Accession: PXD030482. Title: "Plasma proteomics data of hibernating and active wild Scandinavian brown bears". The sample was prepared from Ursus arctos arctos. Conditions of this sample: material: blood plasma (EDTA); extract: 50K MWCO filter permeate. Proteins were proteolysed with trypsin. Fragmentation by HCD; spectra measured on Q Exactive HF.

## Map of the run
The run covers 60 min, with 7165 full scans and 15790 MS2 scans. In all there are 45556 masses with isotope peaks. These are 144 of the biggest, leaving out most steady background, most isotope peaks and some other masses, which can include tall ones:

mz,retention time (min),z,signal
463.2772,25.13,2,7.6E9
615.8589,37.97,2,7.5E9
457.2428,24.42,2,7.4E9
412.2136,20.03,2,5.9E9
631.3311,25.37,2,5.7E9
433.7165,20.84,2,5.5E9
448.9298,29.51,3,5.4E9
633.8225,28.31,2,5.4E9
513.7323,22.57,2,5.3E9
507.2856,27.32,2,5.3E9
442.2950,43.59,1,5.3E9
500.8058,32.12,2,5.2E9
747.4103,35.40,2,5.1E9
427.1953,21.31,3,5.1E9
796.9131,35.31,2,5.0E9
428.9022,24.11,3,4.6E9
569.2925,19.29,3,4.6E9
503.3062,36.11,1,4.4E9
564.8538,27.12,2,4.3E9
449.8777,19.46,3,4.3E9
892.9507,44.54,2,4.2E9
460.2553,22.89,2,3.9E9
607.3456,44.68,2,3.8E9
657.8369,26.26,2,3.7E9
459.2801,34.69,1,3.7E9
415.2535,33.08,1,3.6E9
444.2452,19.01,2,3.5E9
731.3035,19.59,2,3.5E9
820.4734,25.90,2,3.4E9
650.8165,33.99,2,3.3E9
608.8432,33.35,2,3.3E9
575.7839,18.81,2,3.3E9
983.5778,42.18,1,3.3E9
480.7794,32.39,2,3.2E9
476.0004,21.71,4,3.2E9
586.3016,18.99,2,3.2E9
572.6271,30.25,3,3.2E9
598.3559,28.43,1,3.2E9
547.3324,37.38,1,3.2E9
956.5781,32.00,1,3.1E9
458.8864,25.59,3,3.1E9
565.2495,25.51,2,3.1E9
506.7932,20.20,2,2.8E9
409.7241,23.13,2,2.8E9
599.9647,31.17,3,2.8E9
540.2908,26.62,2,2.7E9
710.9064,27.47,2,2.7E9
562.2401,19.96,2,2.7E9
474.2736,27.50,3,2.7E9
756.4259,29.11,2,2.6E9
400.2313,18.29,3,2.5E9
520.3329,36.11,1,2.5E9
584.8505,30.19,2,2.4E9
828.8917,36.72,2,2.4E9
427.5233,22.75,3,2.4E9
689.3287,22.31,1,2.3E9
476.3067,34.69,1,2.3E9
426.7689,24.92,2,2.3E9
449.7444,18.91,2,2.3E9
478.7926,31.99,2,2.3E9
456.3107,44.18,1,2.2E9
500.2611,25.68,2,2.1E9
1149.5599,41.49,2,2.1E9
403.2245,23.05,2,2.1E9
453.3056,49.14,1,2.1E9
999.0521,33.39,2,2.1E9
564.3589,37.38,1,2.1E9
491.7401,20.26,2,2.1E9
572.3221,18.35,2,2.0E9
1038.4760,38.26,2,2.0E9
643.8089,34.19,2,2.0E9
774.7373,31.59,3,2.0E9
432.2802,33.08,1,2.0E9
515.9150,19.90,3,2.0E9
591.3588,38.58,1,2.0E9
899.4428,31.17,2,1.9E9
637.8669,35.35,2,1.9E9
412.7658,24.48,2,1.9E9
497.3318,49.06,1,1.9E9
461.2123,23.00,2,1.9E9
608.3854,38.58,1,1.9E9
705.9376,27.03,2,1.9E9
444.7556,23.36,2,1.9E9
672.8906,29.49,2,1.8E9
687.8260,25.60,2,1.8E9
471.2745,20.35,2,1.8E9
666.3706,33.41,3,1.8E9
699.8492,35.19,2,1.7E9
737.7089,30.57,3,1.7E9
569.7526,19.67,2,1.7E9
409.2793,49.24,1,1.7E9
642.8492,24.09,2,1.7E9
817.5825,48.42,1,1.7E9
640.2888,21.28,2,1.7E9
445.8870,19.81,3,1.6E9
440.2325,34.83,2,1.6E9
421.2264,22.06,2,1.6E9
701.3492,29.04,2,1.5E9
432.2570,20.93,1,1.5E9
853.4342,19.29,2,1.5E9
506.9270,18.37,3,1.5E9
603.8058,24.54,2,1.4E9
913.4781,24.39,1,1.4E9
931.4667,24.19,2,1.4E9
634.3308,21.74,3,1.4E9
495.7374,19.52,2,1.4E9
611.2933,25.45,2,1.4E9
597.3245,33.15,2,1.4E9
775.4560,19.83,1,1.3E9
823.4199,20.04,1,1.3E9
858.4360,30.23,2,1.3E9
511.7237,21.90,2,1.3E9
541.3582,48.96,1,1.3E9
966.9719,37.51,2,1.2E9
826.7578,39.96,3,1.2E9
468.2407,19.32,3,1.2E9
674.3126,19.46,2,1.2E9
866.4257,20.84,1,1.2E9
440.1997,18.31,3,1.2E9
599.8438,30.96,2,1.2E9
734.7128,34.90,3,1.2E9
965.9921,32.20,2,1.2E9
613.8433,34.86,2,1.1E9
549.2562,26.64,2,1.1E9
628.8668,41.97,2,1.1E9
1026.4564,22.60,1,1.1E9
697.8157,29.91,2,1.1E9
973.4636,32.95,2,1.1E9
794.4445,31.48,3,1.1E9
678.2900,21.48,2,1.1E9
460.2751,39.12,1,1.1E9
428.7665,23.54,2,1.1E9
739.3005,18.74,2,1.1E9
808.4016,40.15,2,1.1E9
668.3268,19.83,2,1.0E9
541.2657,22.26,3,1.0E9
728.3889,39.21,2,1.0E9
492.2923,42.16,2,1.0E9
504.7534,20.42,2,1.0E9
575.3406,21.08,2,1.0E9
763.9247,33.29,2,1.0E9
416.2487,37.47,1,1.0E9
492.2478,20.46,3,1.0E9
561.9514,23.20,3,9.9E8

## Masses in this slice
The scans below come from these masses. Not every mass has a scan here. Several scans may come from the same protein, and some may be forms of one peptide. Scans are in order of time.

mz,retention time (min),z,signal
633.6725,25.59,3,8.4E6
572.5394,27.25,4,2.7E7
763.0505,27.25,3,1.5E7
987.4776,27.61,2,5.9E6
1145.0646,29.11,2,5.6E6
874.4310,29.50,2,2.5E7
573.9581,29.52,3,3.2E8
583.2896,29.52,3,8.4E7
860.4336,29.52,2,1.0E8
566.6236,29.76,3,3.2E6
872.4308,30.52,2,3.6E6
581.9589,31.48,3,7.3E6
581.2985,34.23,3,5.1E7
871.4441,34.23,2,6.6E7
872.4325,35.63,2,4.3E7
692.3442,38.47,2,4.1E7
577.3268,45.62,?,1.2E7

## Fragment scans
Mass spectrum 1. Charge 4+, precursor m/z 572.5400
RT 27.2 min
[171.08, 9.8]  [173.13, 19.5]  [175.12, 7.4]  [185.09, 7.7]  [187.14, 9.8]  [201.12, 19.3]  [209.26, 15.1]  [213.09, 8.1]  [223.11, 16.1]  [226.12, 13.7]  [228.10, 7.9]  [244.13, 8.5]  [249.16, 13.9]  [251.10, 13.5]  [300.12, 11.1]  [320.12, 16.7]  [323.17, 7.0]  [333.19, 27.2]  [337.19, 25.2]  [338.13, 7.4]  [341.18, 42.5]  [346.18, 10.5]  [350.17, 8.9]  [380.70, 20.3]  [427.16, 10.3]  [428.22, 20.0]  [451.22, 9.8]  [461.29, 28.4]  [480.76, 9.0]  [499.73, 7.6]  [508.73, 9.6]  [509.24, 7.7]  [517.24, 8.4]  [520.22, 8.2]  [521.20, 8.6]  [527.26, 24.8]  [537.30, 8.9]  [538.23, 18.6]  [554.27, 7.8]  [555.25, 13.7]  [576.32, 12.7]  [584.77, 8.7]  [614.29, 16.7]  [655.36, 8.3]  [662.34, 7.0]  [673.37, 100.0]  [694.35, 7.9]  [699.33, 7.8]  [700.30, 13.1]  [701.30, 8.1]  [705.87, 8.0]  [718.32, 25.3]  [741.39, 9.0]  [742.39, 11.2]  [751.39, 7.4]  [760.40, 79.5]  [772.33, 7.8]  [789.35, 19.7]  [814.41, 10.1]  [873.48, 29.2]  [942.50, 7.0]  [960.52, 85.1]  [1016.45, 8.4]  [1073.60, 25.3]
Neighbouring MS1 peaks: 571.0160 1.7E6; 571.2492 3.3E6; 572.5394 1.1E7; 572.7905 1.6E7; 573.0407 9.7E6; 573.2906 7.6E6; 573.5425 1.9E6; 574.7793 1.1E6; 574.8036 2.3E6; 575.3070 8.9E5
Peak labels:
- y2, 333.19
- y3, 461.29
- y4, 576.32
- y5, 673.37
- y5++, 337.19
- y6, 760.40
- y6++, 380.70
- y7, 873.48
- y8, 960.52
- y8++, 480.76
- y9, 1073.60
- y9++, 537.30
- y12++, 705.87
- y13++, 741.39
- y5-H2O, 655.36
- y6-H2O, 742.39
- y8-H2O, 942.50
- b4-NH3, 427.16
- b5-H2O, 554.27
- b5-NH3, 555.25
- b6-NH3, 718.32
- b7-NH3, 789.35
- b10-H2O++, 517.24
- b13-NH3++, 699.33
- int. LS-CO, 173.13
- int. SP, 185.09
- int. LS, 201.12
- int. PD, 213.09
- int. SY-CO, 223.11
- int. DK, 244.13
- int. SY, 251.10
- int. SPD, 300.12
- int. SSY-H2O, 320.12
- int. SSY, 338.13
- int. PDK, 341.18
- int. SPDK, 428.22
- int. SSYL, 451.22
- int. PDKW, 527.26
Peptide matches:
  QSNNKYAASSYLSLSPDKWK (prob. 0.99)

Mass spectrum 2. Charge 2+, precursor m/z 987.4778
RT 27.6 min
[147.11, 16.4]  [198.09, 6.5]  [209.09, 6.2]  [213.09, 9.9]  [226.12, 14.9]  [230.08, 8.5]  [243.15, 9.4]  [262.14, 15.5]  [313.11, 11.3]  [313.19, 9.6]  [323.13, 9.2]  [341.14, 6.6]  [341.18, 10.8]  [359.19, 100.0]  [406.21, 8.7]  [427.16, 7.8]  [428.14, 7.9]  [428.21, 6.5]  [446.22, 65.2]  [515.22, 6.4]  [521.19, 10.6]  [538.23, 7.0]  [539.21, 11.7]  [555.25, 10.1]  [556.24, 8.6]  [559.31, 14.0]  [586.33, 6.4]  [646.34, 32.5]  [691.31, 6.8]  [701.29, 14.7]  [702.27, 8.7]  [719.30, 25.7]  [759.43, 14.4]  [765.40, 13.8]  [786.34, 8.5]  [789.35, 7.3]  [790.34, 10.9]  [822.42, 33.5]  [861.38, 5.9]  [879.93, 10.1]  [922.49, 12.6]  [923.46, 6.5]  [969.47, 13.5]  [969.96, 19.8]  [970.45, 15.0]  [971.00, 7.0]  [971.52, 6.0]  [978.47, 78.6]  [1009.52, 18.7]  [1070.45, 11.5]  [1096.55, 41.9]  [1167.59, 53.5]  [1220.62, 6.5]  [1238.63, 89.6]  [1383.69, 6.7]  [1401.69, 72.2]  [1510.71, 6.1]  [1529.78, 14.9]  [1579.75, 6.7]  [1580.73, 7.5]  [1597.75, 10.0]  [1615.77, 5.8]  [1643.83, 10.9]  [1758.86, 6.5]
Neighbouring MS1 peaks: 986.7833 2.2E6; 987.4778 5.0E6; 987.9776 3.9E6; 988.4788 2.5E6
Peak labels:
- y1, 147.11
- y2, 262.14
- y3, 359.19
- y4, 446.22
- y5, 559.31
- y6, 646.34
- y7, 759.43
- y8, 922.49
- y9, 1009.52
- y10, 1096.55
- y11, 1167.59
- y12, 1238.63
- y13, 1401.69
- y14, 1529.78
- y14++, 765.40
- y15, 1643.83
- y15++, 822.42
- y16, 1758.86
- y16++, 879.93
- y17++, 923.46
- b15, 1615.77
- y3-H2O, 341.18
- y4-H2O, 428.21
- y12-H2O, 1220.62
- y13-H2O, 1383.69
- b2-H2O, 198.09
- b3-H2O, 313.11
- b4-H2O, 427.16
- b4-NH3, 428.14
- b5-H2O, 555.25
- b5-NH3, 556.24
- b6-NH3, 719.30
- b7-H2O, 789.35
- b7-NH3, 790.34
- b8-NH3, 861.38
- b14-H2O, 1510.71
- b15-H2O, 1597.75
- prec-H2O++, 978.47
- int. PD, 213.09
- int. N[Deamidated]N, 230.08
- int. NK, 243.15
- int. NKY, 406.21
Peptide matches:
  QSN[Deamidated]NKYAASSYLSLSPDK (prob. 0.98)

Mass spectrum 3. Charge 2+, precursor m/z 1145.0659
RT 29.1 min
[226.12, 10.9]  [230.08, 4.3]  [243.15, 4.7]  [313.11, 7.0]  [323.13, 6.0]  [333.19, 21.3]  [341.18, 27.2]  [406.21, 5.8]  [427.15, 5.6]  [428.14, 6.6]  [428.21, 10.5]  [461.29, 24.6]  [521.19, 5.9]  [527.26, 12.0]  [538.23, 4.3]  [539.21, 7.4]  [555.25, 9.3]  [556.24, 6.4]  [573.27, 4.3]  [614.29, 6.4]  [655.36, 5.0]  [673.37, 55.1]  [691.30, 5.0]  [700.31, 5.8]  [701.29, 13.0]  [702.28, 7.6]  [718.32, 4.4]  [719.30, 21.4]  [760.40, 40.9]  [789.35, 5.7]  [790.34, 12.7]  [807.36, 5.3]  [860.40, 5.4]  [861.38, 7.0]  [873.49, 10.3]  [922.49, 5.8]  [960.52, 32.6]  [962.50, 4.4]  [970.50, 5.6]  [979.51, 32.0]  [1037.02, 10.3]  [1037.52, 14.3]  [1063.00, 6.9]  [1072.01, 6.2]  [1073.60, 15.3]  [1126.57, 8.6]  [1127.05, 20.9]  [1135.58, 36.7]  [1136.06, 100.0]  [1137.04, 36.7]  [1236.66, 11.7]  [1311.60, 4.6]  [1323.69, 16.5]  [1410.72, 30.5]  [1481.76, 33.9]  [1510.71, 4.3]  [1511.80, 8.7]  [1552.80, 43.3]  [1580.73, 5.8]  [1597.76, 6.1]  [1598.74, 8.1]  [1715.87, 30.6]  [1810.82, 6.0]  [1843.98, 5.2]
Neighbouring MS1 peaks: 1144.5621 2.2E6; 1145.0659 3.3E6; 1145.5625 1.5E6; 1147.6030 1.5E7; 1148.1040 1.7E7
Peak labels:
- y2, 333.19
- y3, 461.29
- y5, 673.37
- y6, 760.40
- y7, 873.49
- y8, 960.52
- y9, 1073.60
- y10, 1236.66
- y11, 1323.69
- y12, 1410.72
- y13, 1481.76
- y14, 1552.80
- y15, 1715.87
- y16++, 922.49
- y17++, 979.51
- y18++, 1037.02
- b5, 573.27
- b7, 807.36
- y5-H2O, 655.36
- y17-H2O++, 970.50
- b3-H2O, 313.11
- b4-H2O, 427.15
- b4-NH3, 428.14
- b5-H2O, 555.25
- b5-NH3, 556.24
- b6-H2O, 718.32
- b6-NH3, 719.30
- b7-H2O, 789.35
- b7-NH3, 790.34
- b8-H2O, 860.40
- b8-NH3, 861.38
- b12-NH3, 1311.60
- b14-H2O, 1510.71
- b15-H2O, 1597.76
- b15-NH3, 1598.74
- b17-NH3, 1810.82
- b19-NH3++, 1063.00
- prec-NH3++, 1136.06
- int. N[Deamidated]N, 230.08
- int. NK, 243.15
- int. PDK, 341.18
- int. NKY, 406.21
- int. SPDK, 428.21
- int. PDKW, 527.26
- y18++ 13C, 1037.52
Peptide matches:
  QSN[Deamidated]NKYAASSYLSLSPDKWK at M+1 (prob. 0.85)
  anything else (prob. 0.15)

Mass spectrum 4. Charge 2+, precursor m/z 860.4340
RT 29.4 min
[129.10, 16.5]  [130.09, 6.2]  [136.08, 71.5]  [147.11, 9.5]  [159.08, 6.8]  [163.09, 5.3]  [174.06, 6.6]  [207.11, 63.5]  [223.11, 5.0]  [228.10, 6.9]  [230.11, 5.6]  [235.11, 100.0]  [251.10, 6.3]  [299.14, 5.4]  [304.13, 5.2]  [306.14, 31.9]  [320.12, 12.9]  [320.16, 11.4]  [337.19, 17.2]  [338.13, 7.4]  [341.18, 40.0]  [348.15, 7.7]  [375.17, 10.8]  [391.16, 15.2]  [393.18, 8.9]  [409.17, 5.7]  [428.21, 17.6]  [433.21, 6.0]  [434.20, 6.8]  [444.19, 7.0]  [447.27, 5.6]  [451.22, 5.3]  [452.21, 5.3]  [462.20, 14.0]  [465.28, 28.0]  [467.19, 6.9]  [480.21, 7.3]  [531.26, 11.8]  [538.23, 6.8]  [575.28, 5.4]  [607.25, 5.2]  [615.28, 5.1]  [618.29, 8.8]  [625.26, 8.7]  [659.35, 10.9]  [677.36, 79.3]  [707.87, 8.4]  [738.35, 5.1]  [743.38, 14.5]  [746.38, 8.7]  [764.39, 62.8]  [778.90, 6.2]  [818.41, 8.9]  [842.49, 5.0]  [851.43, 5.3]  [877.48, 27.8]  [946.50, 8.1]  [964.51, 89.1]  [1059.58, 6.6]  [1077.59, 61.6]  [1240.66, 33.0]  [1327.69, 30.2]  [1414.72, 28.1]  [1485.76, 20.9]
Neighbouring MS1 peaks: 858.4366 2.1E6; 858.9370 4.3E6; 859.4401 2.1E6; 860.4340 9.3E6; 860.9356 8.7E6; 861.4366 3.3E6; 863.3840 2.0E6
Peak labels:
- y1, 147.11
- y2, 337.19
- y3, 465.28
- y5, 677.36
- y6, 764.39
- y7, 877.48
- y8, 964.51
- y9, 1077.59
- y10, 1240.66
- y11, 1327.69
- y12, 1414.72
- y12++, 707.87
- y13, 1485.76
- y13++, 743.38
- y14++, 778.90
- b2, 235.11
- b3, 306.14
- b4, 393.18
- b5, 480.21
- y1-H2O, 129.10
- y1-NH3, 130.09
- y2-NH3, 320.16
- y3-H2O, 447.27
- y5-H2O, 659.35
- y6-H2O, 746.38
- y8-H2O, 946.50
- y9-H2O, 1059.58
- b4-H2O, 375.17
- b5-H2O, 462.20
- b6-H2O, 625.26
- b7-H2O, 738.35
- a2, 207.11
- a5, 452.21
- prec-H2O++, 851.43
- int. AS, 159.08
- int. SY-CO, 223.11
- int. AAS, 230.11
- int. SY, 251.10
- int. SSY-H2O, 320.12
- int. SSY, 338.13
- int. PDK, 341.18
- int. ASSY, 409.17
- int. SPDK, 428.21
- int. DKW[Trp->Kynurenin], 434.20
- int. SSYL, 451.22
- int. PDKW[Trp->Kynurenin], 531.26
- Y immonium, 136.08
Peptide matches:
  YAASSYLSLSPDKW[Trp->Kynurenin]K (prob. 0.90)

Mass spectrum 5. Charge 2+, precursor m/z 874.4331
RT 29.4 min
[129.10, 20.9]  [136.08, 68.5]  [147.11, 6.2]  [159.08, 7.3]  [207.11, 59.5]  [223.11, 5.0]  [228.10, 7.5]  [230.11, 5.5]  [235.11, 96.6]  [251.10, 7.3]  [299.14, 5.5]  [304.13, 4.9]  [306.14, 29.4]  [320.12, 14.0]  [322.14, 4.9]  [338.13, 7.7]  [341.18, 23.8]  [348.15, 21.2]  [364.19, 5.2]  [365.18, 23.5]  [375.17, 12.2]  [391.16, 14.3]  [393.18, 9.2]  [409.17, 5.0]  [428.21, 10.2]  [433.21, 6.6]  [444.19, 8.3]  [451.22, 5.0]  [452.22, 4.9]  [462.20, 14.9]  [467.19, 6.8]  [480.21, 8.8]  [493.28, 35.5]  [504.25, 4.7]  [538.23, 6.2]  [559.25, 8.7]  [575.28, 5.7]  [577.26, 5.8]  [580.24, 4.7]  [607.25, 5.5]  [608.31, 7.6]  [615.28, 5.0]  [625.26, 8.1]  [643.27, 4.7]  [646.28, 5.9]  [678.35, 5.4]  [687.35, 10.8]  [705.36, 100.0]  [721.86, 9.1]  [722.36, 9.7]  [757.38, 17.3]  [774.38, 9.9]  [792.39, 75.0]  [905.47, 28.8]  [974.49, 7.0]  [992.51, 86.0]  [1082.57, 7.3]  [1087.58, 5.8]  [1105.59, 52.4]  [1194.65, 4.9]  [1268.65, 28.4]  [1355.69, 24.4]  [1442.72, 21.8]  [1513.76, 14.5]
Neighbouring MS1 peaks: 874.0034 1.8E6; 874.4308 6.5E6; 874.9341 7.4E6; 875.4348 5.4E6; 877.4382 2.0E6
Compared with scan 4, this peptide measures about 28.00 Da heavier. Shared peaks include scan 4's b2, b3, b4, b5 and y1. Shifted by that mass: that scan's y2 to 365.18, y3 to 493.28, y5 to 705.36, y6 to 792.39, y7 to 905.47.
Peak labels:
- y1, 147.11
- y2, 365.18
- y3, 493.28
- y5, 705.36
- y6, 792.39
- y7, 905.47
- y8, 992.51
- y9, 1105.59
- y10, 1268.65
- y11, 1355.69
- y11++, 678.35
- y12, 1442.72
- y12++, 721.86
- y13, 1513.76
- y13++, 757.38
- b2, 235.11
- b3, 306.14
- b4, 393.18
- b5, 480.21
- b6, 643.27
- y1-H2O, 129.10
- y2-NH3, 348.15
- y5-H2O, 687.35
- y6-H2O, 774.38
- y8-H2O, 974.49
- y9-H2O, 1087.58
- b4-H2O, 375.17
- b5-H2O, 462.20
- b6-H2O, 625.26
- a2, 207.11
- a5, 452.22
- a6, 615.28
- int. AS, 159.08
- int. SY-CO, 223.11
- int. AAS, 230.11
- int. SY, 251.10
- int. SSY-H2O, 320.12
- int. SSY, 338.13
- int. PDK, 341.18
- int. ASSY, 409.17
- int. SPDK, 428.21
- int. SSYL, 451.22
- int. PDKW[Dioxidation], 559.25
- Y immonium, 136.08
- y12++ 13C, 722.36
Peptide matches:
  YAASSYLSLSPDKW[Dioxidation]K (prob. 0.90)

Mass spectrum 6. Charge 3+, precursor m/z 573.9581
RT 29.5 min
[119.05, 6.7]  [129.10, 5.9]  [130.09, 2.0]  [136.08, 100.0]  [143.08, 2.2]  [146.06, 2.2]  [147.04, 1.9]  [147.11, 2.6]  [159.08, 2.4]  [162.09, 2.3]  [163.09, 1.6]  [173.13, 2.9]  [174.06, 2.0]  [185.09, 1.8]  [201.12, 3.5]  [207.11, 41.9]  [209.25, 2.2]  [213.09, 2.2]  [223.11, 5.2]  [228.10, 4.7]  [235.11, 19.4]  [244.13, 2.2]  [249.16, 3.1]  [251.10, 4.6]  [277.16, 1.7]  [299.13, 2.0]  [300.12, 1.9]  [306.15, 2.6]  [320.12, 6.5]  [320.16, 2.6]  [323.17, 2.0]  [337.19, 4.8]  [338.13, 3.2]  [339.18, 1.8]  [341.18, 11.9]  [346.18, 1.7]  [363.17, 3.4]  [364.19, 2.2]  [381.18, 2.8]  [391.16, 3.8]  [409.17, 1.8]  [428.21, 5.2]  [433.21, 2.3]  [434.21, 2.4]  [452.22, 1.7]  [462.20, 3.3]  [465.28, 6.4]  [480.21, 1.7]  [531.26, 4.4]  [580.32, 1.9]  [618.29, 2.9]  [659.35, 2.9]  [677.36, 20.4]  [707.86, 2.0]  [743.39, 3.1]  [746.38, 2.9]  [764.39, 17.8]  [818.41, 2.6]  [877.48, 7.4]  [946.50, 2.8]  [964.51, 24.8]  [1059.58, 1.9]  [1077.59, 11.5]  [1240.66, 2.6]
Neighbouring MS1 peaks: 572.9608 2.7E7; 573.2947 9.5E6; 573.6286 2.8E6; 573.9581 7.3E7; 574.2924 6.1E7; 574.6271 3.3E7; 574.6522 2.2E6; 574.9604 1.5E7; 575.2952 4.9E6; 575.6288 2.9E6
Same neutral mass as scan 4, at another charge and at about the same time. Shared peaks include scan 4's y5, y6, y7, y8, y9, y10, y12++ and y13++.
Peak labels:
- y1, 147.11
- y2, 337.19
- y3, 465.28
- y5, 677.36
- y5++, 339.18
- y6, 764.39
- y7, 877.48
- y8, 964.51
- y9, 1077.59
- y10, 1240.66
- y12++, 707.86
- y13++, 743.39
- b2, 235.11
- b3, 306.15
- b5, 480.21
- y1-H2O, 129.10
- y1-NH3, 130.09
- y2-NH3, 320.16
- y5-H2O, 659.35
- y6-H2O, 746.38
- y8-H2O, 946.50
- y9-H2O, 1059.58
- b5-H2O, 462.20
- a2, 207.11
- a5, 452.22
- int. AA, 143.08
- int. AS, 159.08
- int. LS-CO, 173.13
- int. SP, 185.09
- int. LS, 201.12
- int. PD, 213.09
- int. SY-CO, 223.11
- int. DK, 244.13
- int. YL-CO, 249.16
- int. SY, 251.10
- int. YL, 277.16
- int. SPD, 300.12
- int. SSY-H2O, 320.12
- int. SSY, 338.13
- int. PDK, 341.18
- int. SYL-H2O, 346.18
- int. SYL, 364.19
- int. ASSY, 409.17
- int. SPDK, 428.21
- int. DKW[Trp->Kynurenin], 434.21
- int. PDKW[Trp->Kynurenin], 531.26
- Y immonium, 136.08
Peptide matches:
  YAASSYLSLSPDKW[Trp->Kynurenin]K (prob. 0.90)

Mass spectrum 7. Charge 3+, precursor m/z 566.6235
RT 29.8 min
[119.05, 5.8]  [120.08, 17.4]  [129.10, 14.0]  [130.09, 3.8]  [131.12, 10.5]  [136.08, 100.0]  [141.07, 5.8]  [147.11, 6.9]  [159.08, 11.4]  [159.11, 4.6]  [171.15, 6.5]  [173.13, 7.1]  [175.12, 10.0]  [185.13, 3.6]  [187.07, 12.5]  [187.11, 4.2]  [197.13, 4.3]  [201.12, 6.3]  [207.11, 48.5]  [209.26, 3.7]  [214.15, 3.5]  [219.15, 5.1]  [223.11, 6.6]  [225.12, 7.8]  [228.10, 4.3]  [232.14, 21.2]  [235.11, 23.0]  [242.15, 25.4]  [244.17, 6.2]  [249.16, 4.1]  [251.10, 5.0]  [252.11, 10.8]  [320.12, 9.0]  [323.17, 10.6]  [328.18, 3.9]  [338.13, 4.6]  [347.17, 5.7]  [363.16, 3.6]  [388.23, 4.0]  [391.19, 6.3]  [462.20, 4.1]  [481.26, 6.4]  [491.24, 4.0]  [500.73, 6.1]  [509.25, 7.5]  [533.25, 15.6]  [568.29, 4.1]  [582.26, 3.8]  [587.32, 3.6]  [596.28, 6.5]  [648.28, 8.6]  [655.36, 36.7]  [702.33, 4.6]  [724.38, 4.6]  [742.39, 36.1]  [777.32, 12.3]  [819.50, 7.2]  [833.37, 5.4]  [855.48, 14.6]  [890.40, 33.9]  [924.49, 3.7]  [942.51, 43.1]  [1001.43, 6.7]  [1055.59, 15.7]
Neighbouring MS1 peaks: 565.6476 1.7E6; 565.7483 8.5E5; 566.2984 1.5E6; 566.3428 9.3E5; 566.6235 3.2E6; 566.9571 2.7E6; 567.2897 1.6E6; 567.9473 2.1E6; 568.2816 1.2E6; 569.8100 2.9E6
Compared with scan 6, the neutral mass is about 22.00 Da lighter. Recurring here: scan 6's b2 and y1. Shifted by that mass, divided by the ion's charge: scan 6's y5 to 655.36, y5++ to 328.18, y6 to 742.39, y7 to 855.48, y8 to 942.51.
Peak labels:
- y1, 147.11
- y5, 655.36
- y5++, 328.18
- y6, 742.39
- y7, 855.48
- y8, 942.51
- y9, 1055.59
- b2, 235.11
- y1-H2O, 129.10
- y1-NH3, 130.09
- y6-H2O, 724.38
- y8-H2O, 924.49
- b5-H2O, 462.20
- a2, 207.11
- int. AS-H2O, 141.07
- int. AS, 159.08
- int. LS-CO, 173.13
- int. LS, 201.12
- int. SY-CO, 223.11
- int. SY, 251.10
- int. SSY-H2O, 320.12
- int. PD[Dehydrated]K, 323.17
- int. SSY, 338.13
- int. PD[Dehydrated]KW, 509.25
- Y immonium, 136.08
Peptide matches:
  YAASSYLSLSPD[Dehydrated]KWK (prob. 0.70)
  anything else (prob. 0.30)

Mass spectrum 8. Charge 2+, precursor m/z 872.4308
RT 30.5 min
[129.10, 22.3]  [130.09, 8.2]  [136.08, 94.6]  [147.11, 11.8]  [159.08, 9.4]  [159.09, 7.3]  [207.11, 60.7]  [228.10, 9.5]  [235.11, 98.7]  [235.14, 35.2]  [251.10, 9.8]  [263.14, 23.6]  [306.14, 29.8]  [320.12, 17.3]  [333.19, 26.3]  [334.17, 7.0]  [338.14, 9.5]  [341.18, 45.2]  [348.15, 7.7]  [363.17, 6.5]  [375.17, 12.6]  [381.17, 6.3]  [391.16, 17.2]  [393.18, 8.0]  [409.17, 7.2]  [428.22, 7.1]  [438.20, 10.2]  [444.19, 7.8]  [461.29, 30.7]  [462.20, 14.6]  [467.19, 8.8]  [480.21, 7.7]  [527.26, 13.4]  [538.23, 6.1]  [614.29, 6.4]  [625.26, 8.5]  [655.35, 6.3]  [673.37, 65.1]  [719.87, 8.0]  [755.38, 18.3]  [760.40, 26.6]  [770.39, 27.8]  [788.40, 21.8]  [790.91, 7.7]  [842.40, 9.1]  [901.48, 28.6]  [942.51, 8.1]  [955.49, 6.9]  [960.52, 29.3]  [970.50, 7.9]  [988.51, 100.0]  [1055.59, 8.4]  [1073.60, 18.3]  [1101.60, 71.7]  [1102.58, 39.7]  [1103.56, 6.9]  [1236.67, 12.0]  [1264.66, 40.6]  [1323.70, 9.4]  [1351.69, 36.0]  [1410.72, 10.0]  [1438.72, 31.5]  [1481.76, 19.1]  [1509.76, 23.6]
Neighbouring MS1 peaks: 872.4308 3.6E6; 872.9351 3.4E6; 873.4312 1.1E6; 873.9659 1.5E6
Compared with scan 5, the neutral mass is about 4.00 Da lighter. The peaks in common include scan 5's b2, b3, b4, b5 and y1. Shifted by that mass: that scan's y6 to 788.40, y7 to 901.48, y8 to 988.51, y9 to 1101.60, y10 to 1264.66.
Peak labels:
- y1, 147.11
- y2, 333.19
- y3, 461.29
- y5, 673.37
- y6, 788.40
- y7, 901.48
- y8, 988.51
- y9, 1101.60
- y10, 1264.66
- y11, 1351.69
- y12, 1438.72
- y12++, 719.87
- y13, 1509.76
- y13++, 755.38
- y14++, 790.91
- b2, 235.11
- b3, 306.14
- b4, 393.18
- b5, 480.21
- y1-H2O, 129.10
- y1-NH3, 130.09
- y5-H2O, 655.35
- y6-H2O, 770.39
- y8-H2O, 970.50
- b4-H2O, 375.17
- b5-H2O, 462.20
- b6-H2O, 625.26
- a2, 207.11
- int. AS, 159.08
- int. SY, 251.10
- int. SSY-H2O, 320.12
- int. SSY, 338.14
- int. PDK, 341.18
- int. PDKW, 527.26
- Y immonium, 136.08
- W immonium, 159.09
Peptide matches:
  YAASSYLSLS[Formyl]PDKWK (prob. 0.90)

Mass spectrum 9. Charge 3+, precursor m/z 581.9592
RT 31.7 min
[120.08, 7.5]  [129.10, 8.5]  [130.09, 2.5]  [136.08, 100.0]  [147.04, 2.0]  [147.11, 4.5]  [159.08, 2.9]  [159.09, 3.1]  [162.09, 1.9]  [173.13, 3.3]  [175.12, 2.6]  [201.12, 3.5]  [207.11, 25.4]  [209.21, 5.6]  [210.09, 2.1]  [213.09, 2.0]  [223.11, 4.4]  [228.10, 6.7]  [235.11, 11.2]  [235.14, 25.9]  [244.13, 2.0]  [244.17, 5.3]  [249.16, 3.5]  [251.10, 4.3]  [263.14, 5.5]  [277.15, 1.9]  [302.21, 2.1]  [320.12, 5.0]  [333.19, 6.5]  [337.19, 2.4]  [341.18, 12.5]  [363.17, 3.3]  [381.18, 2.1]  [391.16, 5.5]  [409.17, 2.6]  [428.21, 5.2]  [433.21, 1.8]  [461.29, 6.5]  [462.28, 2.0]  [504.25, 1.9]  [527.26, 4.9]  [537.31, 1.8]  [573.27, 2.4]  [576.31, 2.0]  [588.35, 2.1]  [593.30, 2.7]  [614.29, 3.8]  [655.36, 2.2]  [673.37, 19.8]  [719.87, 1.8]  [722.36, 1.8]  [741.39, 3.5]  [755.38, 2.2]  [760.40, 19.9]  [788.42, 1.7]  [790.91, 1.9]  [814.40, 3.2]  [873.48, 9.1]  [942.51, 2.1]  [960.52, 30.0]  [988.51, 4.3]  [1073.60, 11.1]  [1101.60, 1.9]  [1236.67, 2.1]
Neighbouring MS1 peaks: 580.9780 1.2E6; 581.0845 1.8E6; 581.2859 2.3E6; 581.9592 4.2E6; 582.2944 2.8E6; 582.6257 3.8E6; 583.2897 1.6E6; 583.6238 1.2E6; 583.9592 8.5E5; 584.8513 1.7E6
Peak labels:
- y1, 147.11
- y2, 333.19
- y3, 461.29
- y4, 576.31
- y5, 673.37
- y5++, 337.19
- y6, 760.40
- y7, 873.48
- y8, 960.52
- y9, 1073.60
- y9++, 537.31
- y10, 1236.67
- y12++, 719.87
- y13++, 755.38
- y14++, 790.91
- b2, 235.11
- y1-H2O, 129.10
- y1-NH3, 130.09
- y5-H2O, 655.36
- y8-H2O, 942.51
- a2, 207.11
- int. LS-CO, 173.13
- int. LS, 201.12
- int. PD, 213.09
- int. SY-CO, 223.11
- int. DK, 244.13
- int. YL-CO, 249.16
- int. SY, 251.10
- int. YL, 277.15
- int. PDK, 341.18
- int. SPDK, 428.21
- int. PDKW, 527.26
- Y immonium, 136.08
- W immonium, 159.09
Peptide matches:
  YAAS[Formyl]SYLSLSPDKWK (prob. 0.45)
  YAASS[Formyl]YLSLSPDKWK (prob. 0.45)
The site of the modification is ambiguous.

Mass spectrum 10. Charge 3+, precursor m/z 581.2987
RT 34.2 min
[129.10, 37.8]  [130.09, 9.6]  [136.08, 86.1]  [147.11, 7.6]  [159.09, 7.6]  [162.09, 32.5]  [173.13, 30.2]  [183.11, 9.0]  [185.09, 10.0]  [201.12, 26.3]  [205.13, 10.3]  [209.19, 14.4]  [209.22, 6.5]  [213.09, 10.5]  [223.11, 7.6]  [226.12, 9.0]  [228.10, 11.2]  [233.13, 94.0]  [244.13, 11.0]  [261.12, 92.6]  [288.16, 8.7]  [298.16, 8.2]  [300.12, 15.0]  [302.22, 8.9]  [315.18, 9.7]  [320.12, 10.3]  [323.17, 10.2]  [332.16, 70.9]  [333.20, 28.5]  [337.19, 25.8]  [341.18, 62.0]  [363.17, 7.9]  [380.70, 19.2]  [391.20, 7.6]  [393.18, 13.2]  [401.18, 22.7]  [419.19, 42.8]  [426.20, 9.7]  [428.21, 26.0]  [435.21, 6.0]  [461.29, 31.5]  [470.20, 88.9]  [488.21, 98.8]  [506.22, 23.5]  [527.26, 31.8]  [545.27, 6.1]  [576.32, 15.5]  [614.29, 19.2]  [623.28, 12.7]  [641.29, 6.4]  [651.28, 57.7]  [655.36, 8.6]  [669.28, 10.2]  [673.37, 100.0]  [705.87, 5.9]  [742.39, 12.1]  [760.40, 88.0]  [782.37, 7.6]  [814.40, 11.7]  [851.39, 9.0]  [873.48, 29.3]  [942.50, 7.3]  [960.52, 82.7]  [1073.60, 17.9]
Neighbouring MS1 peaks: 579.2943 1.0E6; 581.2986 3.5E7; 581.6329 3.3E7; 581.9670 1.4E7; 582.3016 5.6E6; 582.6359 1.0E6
Compared with scan 8, the neutral mass is about 1.97 Da lighter. The peaks in common include scan 8's y1, y3 and y5.
Peak labels:
- y1, 147.11
- y3, 461.29
- y4, 576.32
- y5, 673.37
- y5++, 337.19
- y6, 760.40
- y6++, 380.70
- y7, 873.48
- y8, 960.52
- y9, 1073.60
- y12++, 705.87
- b2, 261.12
- b3, 332.16
- b4, 419.19
- b5, 506.22
- b6, 669.28
- b7, 782.37
- y1-H2O, 129.10
- y1-NH3, 130.09
- y2-H2O, 315.18
- y5-H2O, 655.36
- y6-H2O, 742.39
- y8-H2O, 942.50
- b4-H2O, 401.18
- b5-H2O, 488.21
- b6-H2O, 651.28
- b8-H2O, 851.39
- a1, 162.09
- a2, 233.13
- a4, 391.20
- a6, 641.29
- int. LS-CO, 173.13
- int. LS-H2O, 183.11
- int. SP, 185.09
- int. LS, 201.12
- int. PD, 213.09
- int. DK, 244.13
- int. SLS, 288.16
- int. SPD, 300.12
- int. PDK, 341.18
- int. SPDK, 428.21
- int. PDKW, 527.26
- Y immonium, 136.08
- W immonium, 159.09
Peptide matches:
  [Delta:H(2)C(2)]-YAASSYLSLSPDKWK (prob. 0.90)

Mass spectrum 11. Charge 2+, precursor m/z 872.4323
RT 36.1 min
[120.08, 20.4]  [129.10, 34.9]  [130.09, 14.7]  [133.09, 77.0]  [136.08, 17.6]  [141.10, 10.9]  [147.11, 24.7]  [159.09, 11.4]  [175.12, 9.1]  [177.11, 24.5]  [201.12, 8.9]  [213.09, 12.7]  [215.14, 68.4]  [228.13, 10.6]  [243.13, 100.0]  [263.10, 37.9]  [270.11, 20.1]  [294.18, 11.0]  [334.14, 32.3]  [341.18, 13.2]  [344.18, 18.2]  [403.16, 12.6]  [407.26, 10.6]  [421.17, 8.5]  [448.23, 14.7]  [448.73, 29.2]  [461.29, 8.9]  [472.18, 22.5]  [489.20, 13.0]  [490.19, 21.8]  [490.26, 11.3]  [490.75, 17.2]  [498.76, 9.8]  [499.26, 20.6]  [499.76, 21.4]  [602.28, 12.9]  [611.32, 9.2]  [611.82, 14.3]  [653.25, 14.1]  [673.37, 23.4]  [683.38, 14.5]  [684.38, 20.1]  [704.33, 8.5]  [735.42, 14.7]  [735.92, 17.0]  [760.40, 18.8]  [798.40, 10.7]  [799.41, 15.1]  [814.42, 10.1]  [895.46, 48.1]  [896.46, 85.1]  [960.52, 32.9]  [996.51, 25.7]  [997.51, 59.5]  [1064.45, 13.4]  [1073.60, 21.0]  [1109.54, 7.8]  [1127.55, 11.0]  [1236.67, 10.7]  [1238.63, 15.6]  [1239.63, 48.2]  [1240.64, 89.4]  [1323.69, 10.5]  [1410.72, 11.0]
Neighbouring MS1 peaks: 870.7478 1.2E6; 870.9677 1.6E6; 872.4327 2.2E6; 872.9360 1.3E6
The same precursor as scan 8, but 6 min later. A modification may sit on another residue here, which would move the fragments between the two sites. Shared peaks include that scan's y1, y3 and y5.
Peak labels:
- y1, 147.11
- y3, 461.29
- y5, 673.37
- y6, 760.40
- y8, 960.52
- y9, 1073.60
- y10, 1236.67
- y11, 1323.69
- y12, 1410.72
- b2, 263.10
- b3, 334.14
- b4, 421.17
- y1-H2O, 129.10
- y1-NH3, 130.09
- b4-H2O, 403.16
- b5-H2O, 490.19
- b6-H2O, 653.25
- int. PDK, 341.18
- Y immonium, 136.08
- W immonium, 159.09
Peptide matches:
  [Formyl]-YAASSYLSLSPDKWK (prob. 0.80)
  anything else (prob. 0.20)

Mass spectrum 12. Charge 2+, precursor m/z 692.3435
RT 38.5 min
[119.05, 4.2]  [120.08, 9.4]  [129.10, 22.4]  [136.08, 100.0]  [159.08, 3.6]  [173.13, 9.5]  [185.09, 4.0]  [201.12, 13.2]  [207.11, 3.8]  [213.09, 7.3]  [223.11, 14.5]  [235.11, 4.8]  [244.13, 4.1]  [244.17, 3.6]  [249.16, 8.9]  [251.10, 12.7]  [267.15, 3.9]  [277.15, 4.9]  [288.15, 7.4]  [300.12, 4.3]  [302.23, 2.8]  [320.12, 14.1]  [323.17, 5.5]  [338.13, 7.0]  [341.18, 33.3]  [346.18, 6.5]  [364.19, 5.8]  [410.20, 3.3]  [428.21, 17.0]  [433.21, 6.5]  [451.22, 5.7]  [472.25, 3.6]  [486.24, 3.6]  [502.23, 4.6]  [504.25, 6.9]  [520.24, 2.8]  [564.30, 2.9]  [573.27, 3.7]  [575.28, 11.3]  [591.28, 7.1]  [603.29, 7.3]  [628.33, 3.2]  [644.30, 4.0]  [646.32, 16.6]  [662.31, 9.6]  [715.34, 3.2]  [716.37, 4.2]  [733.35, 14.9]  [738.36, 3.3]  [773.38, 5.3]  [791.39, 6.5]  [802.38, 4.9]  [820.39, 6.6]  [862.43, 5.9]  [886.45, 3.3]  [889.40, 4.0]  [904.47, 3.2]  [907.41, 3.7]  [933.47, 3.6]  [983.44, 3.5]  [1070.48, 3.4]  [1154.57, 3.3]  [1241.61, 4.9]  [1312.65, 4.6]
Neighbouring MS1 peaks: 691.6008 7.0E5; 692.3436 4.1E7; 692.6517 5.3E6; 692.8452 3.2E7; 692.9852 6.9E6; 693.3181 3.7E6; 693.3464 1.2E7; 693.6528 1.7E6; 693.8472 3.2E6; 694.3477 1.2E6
Peak labels: no ion series assigned
Peptide matches: no confident match

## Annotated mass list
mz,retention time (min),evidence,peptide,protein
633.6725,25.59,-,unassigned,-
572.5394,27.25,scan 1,QSNNKYAASSYLSLSPDKWK,Ig-like domain-containing protein (A0A452QAK1)
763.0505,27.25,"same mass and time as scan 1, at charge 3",QSNNKYAASSYLSLSPDKWK,Ig-like domain-containing protein (A0A452QAK1)
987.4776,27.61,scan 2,QSN[Deamidated]NKYAASSYLSLSPDK,Ig-like domain-containing protein (A0A452QAK1)
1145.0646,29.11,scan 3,QSN[Deamidated]NKYAASSYLSLSPDKWK at M+1,Ig-like domain-containing protein (A0A452QAK1)
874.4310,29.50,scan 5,YAASSYLSLSPDKW[Dioxidation]K,Ig-like domain-containing protein (A0A452QAK1)
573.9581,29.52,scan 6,YAASSYLSLSPDKW[Trp->Kynurenin]K,Ig-like domain-containing protein (A0A452QAK1)
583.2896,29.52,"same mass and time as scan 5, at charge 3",YAASSYLSLSPDKW[Dioxidation]K,Ig-like domain-containing protein (A0A452QAK1)
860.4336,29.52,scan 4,YAASSYLSLSPDKW[Trp->Kynurenin]K,Ig-like domain-containing protein (A0A452QAK1)
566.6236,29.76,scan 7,YAASSYLSLSPD[Dehydrated]KWK (uncertain),"Ig-like domain-containing protein (A0A452QAK1), if the peptide is right"
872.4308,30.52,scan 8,YAASSYLSLS[Formyl]PDKWK,Ig-like domain-containing protein (A0A452QAK1)
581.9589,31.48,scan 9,YAAS[Formyl]SYLSLSPDKWK (site uncertain),Ig-like domain-containing protein (A0A452QAK1)
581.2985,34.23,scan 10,[Delta:H(2)C(2)]-YAASSYLSLSPDKWK,Ig-like domain-containing protein (A0A452QAK1)
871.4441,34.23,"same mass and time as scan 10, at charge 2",[Delta:H(2)C(2)]-YAASSYLSLSPDKWK,Ig-like domain-containing protein (A0A452QAK1)
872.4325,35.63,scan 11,[Formyl]-YAASSYLSLSPDKWK (uncertain),"Ig-like domain-containing protein (A0A452QAK1), if the peptide is right"
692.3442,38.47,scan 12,unassigned,-
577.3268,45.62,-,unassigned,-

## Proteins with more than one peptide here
- Scans 1, 2, 3, 4, 5, 6, 8, 9 and 10: 3 peptides of Ig-like domain-containing protein (A0A452QAK1, Ursus americanus). These scans cover residues 133-152 of its 178 residues. Scans 7 and 11 may belong here too.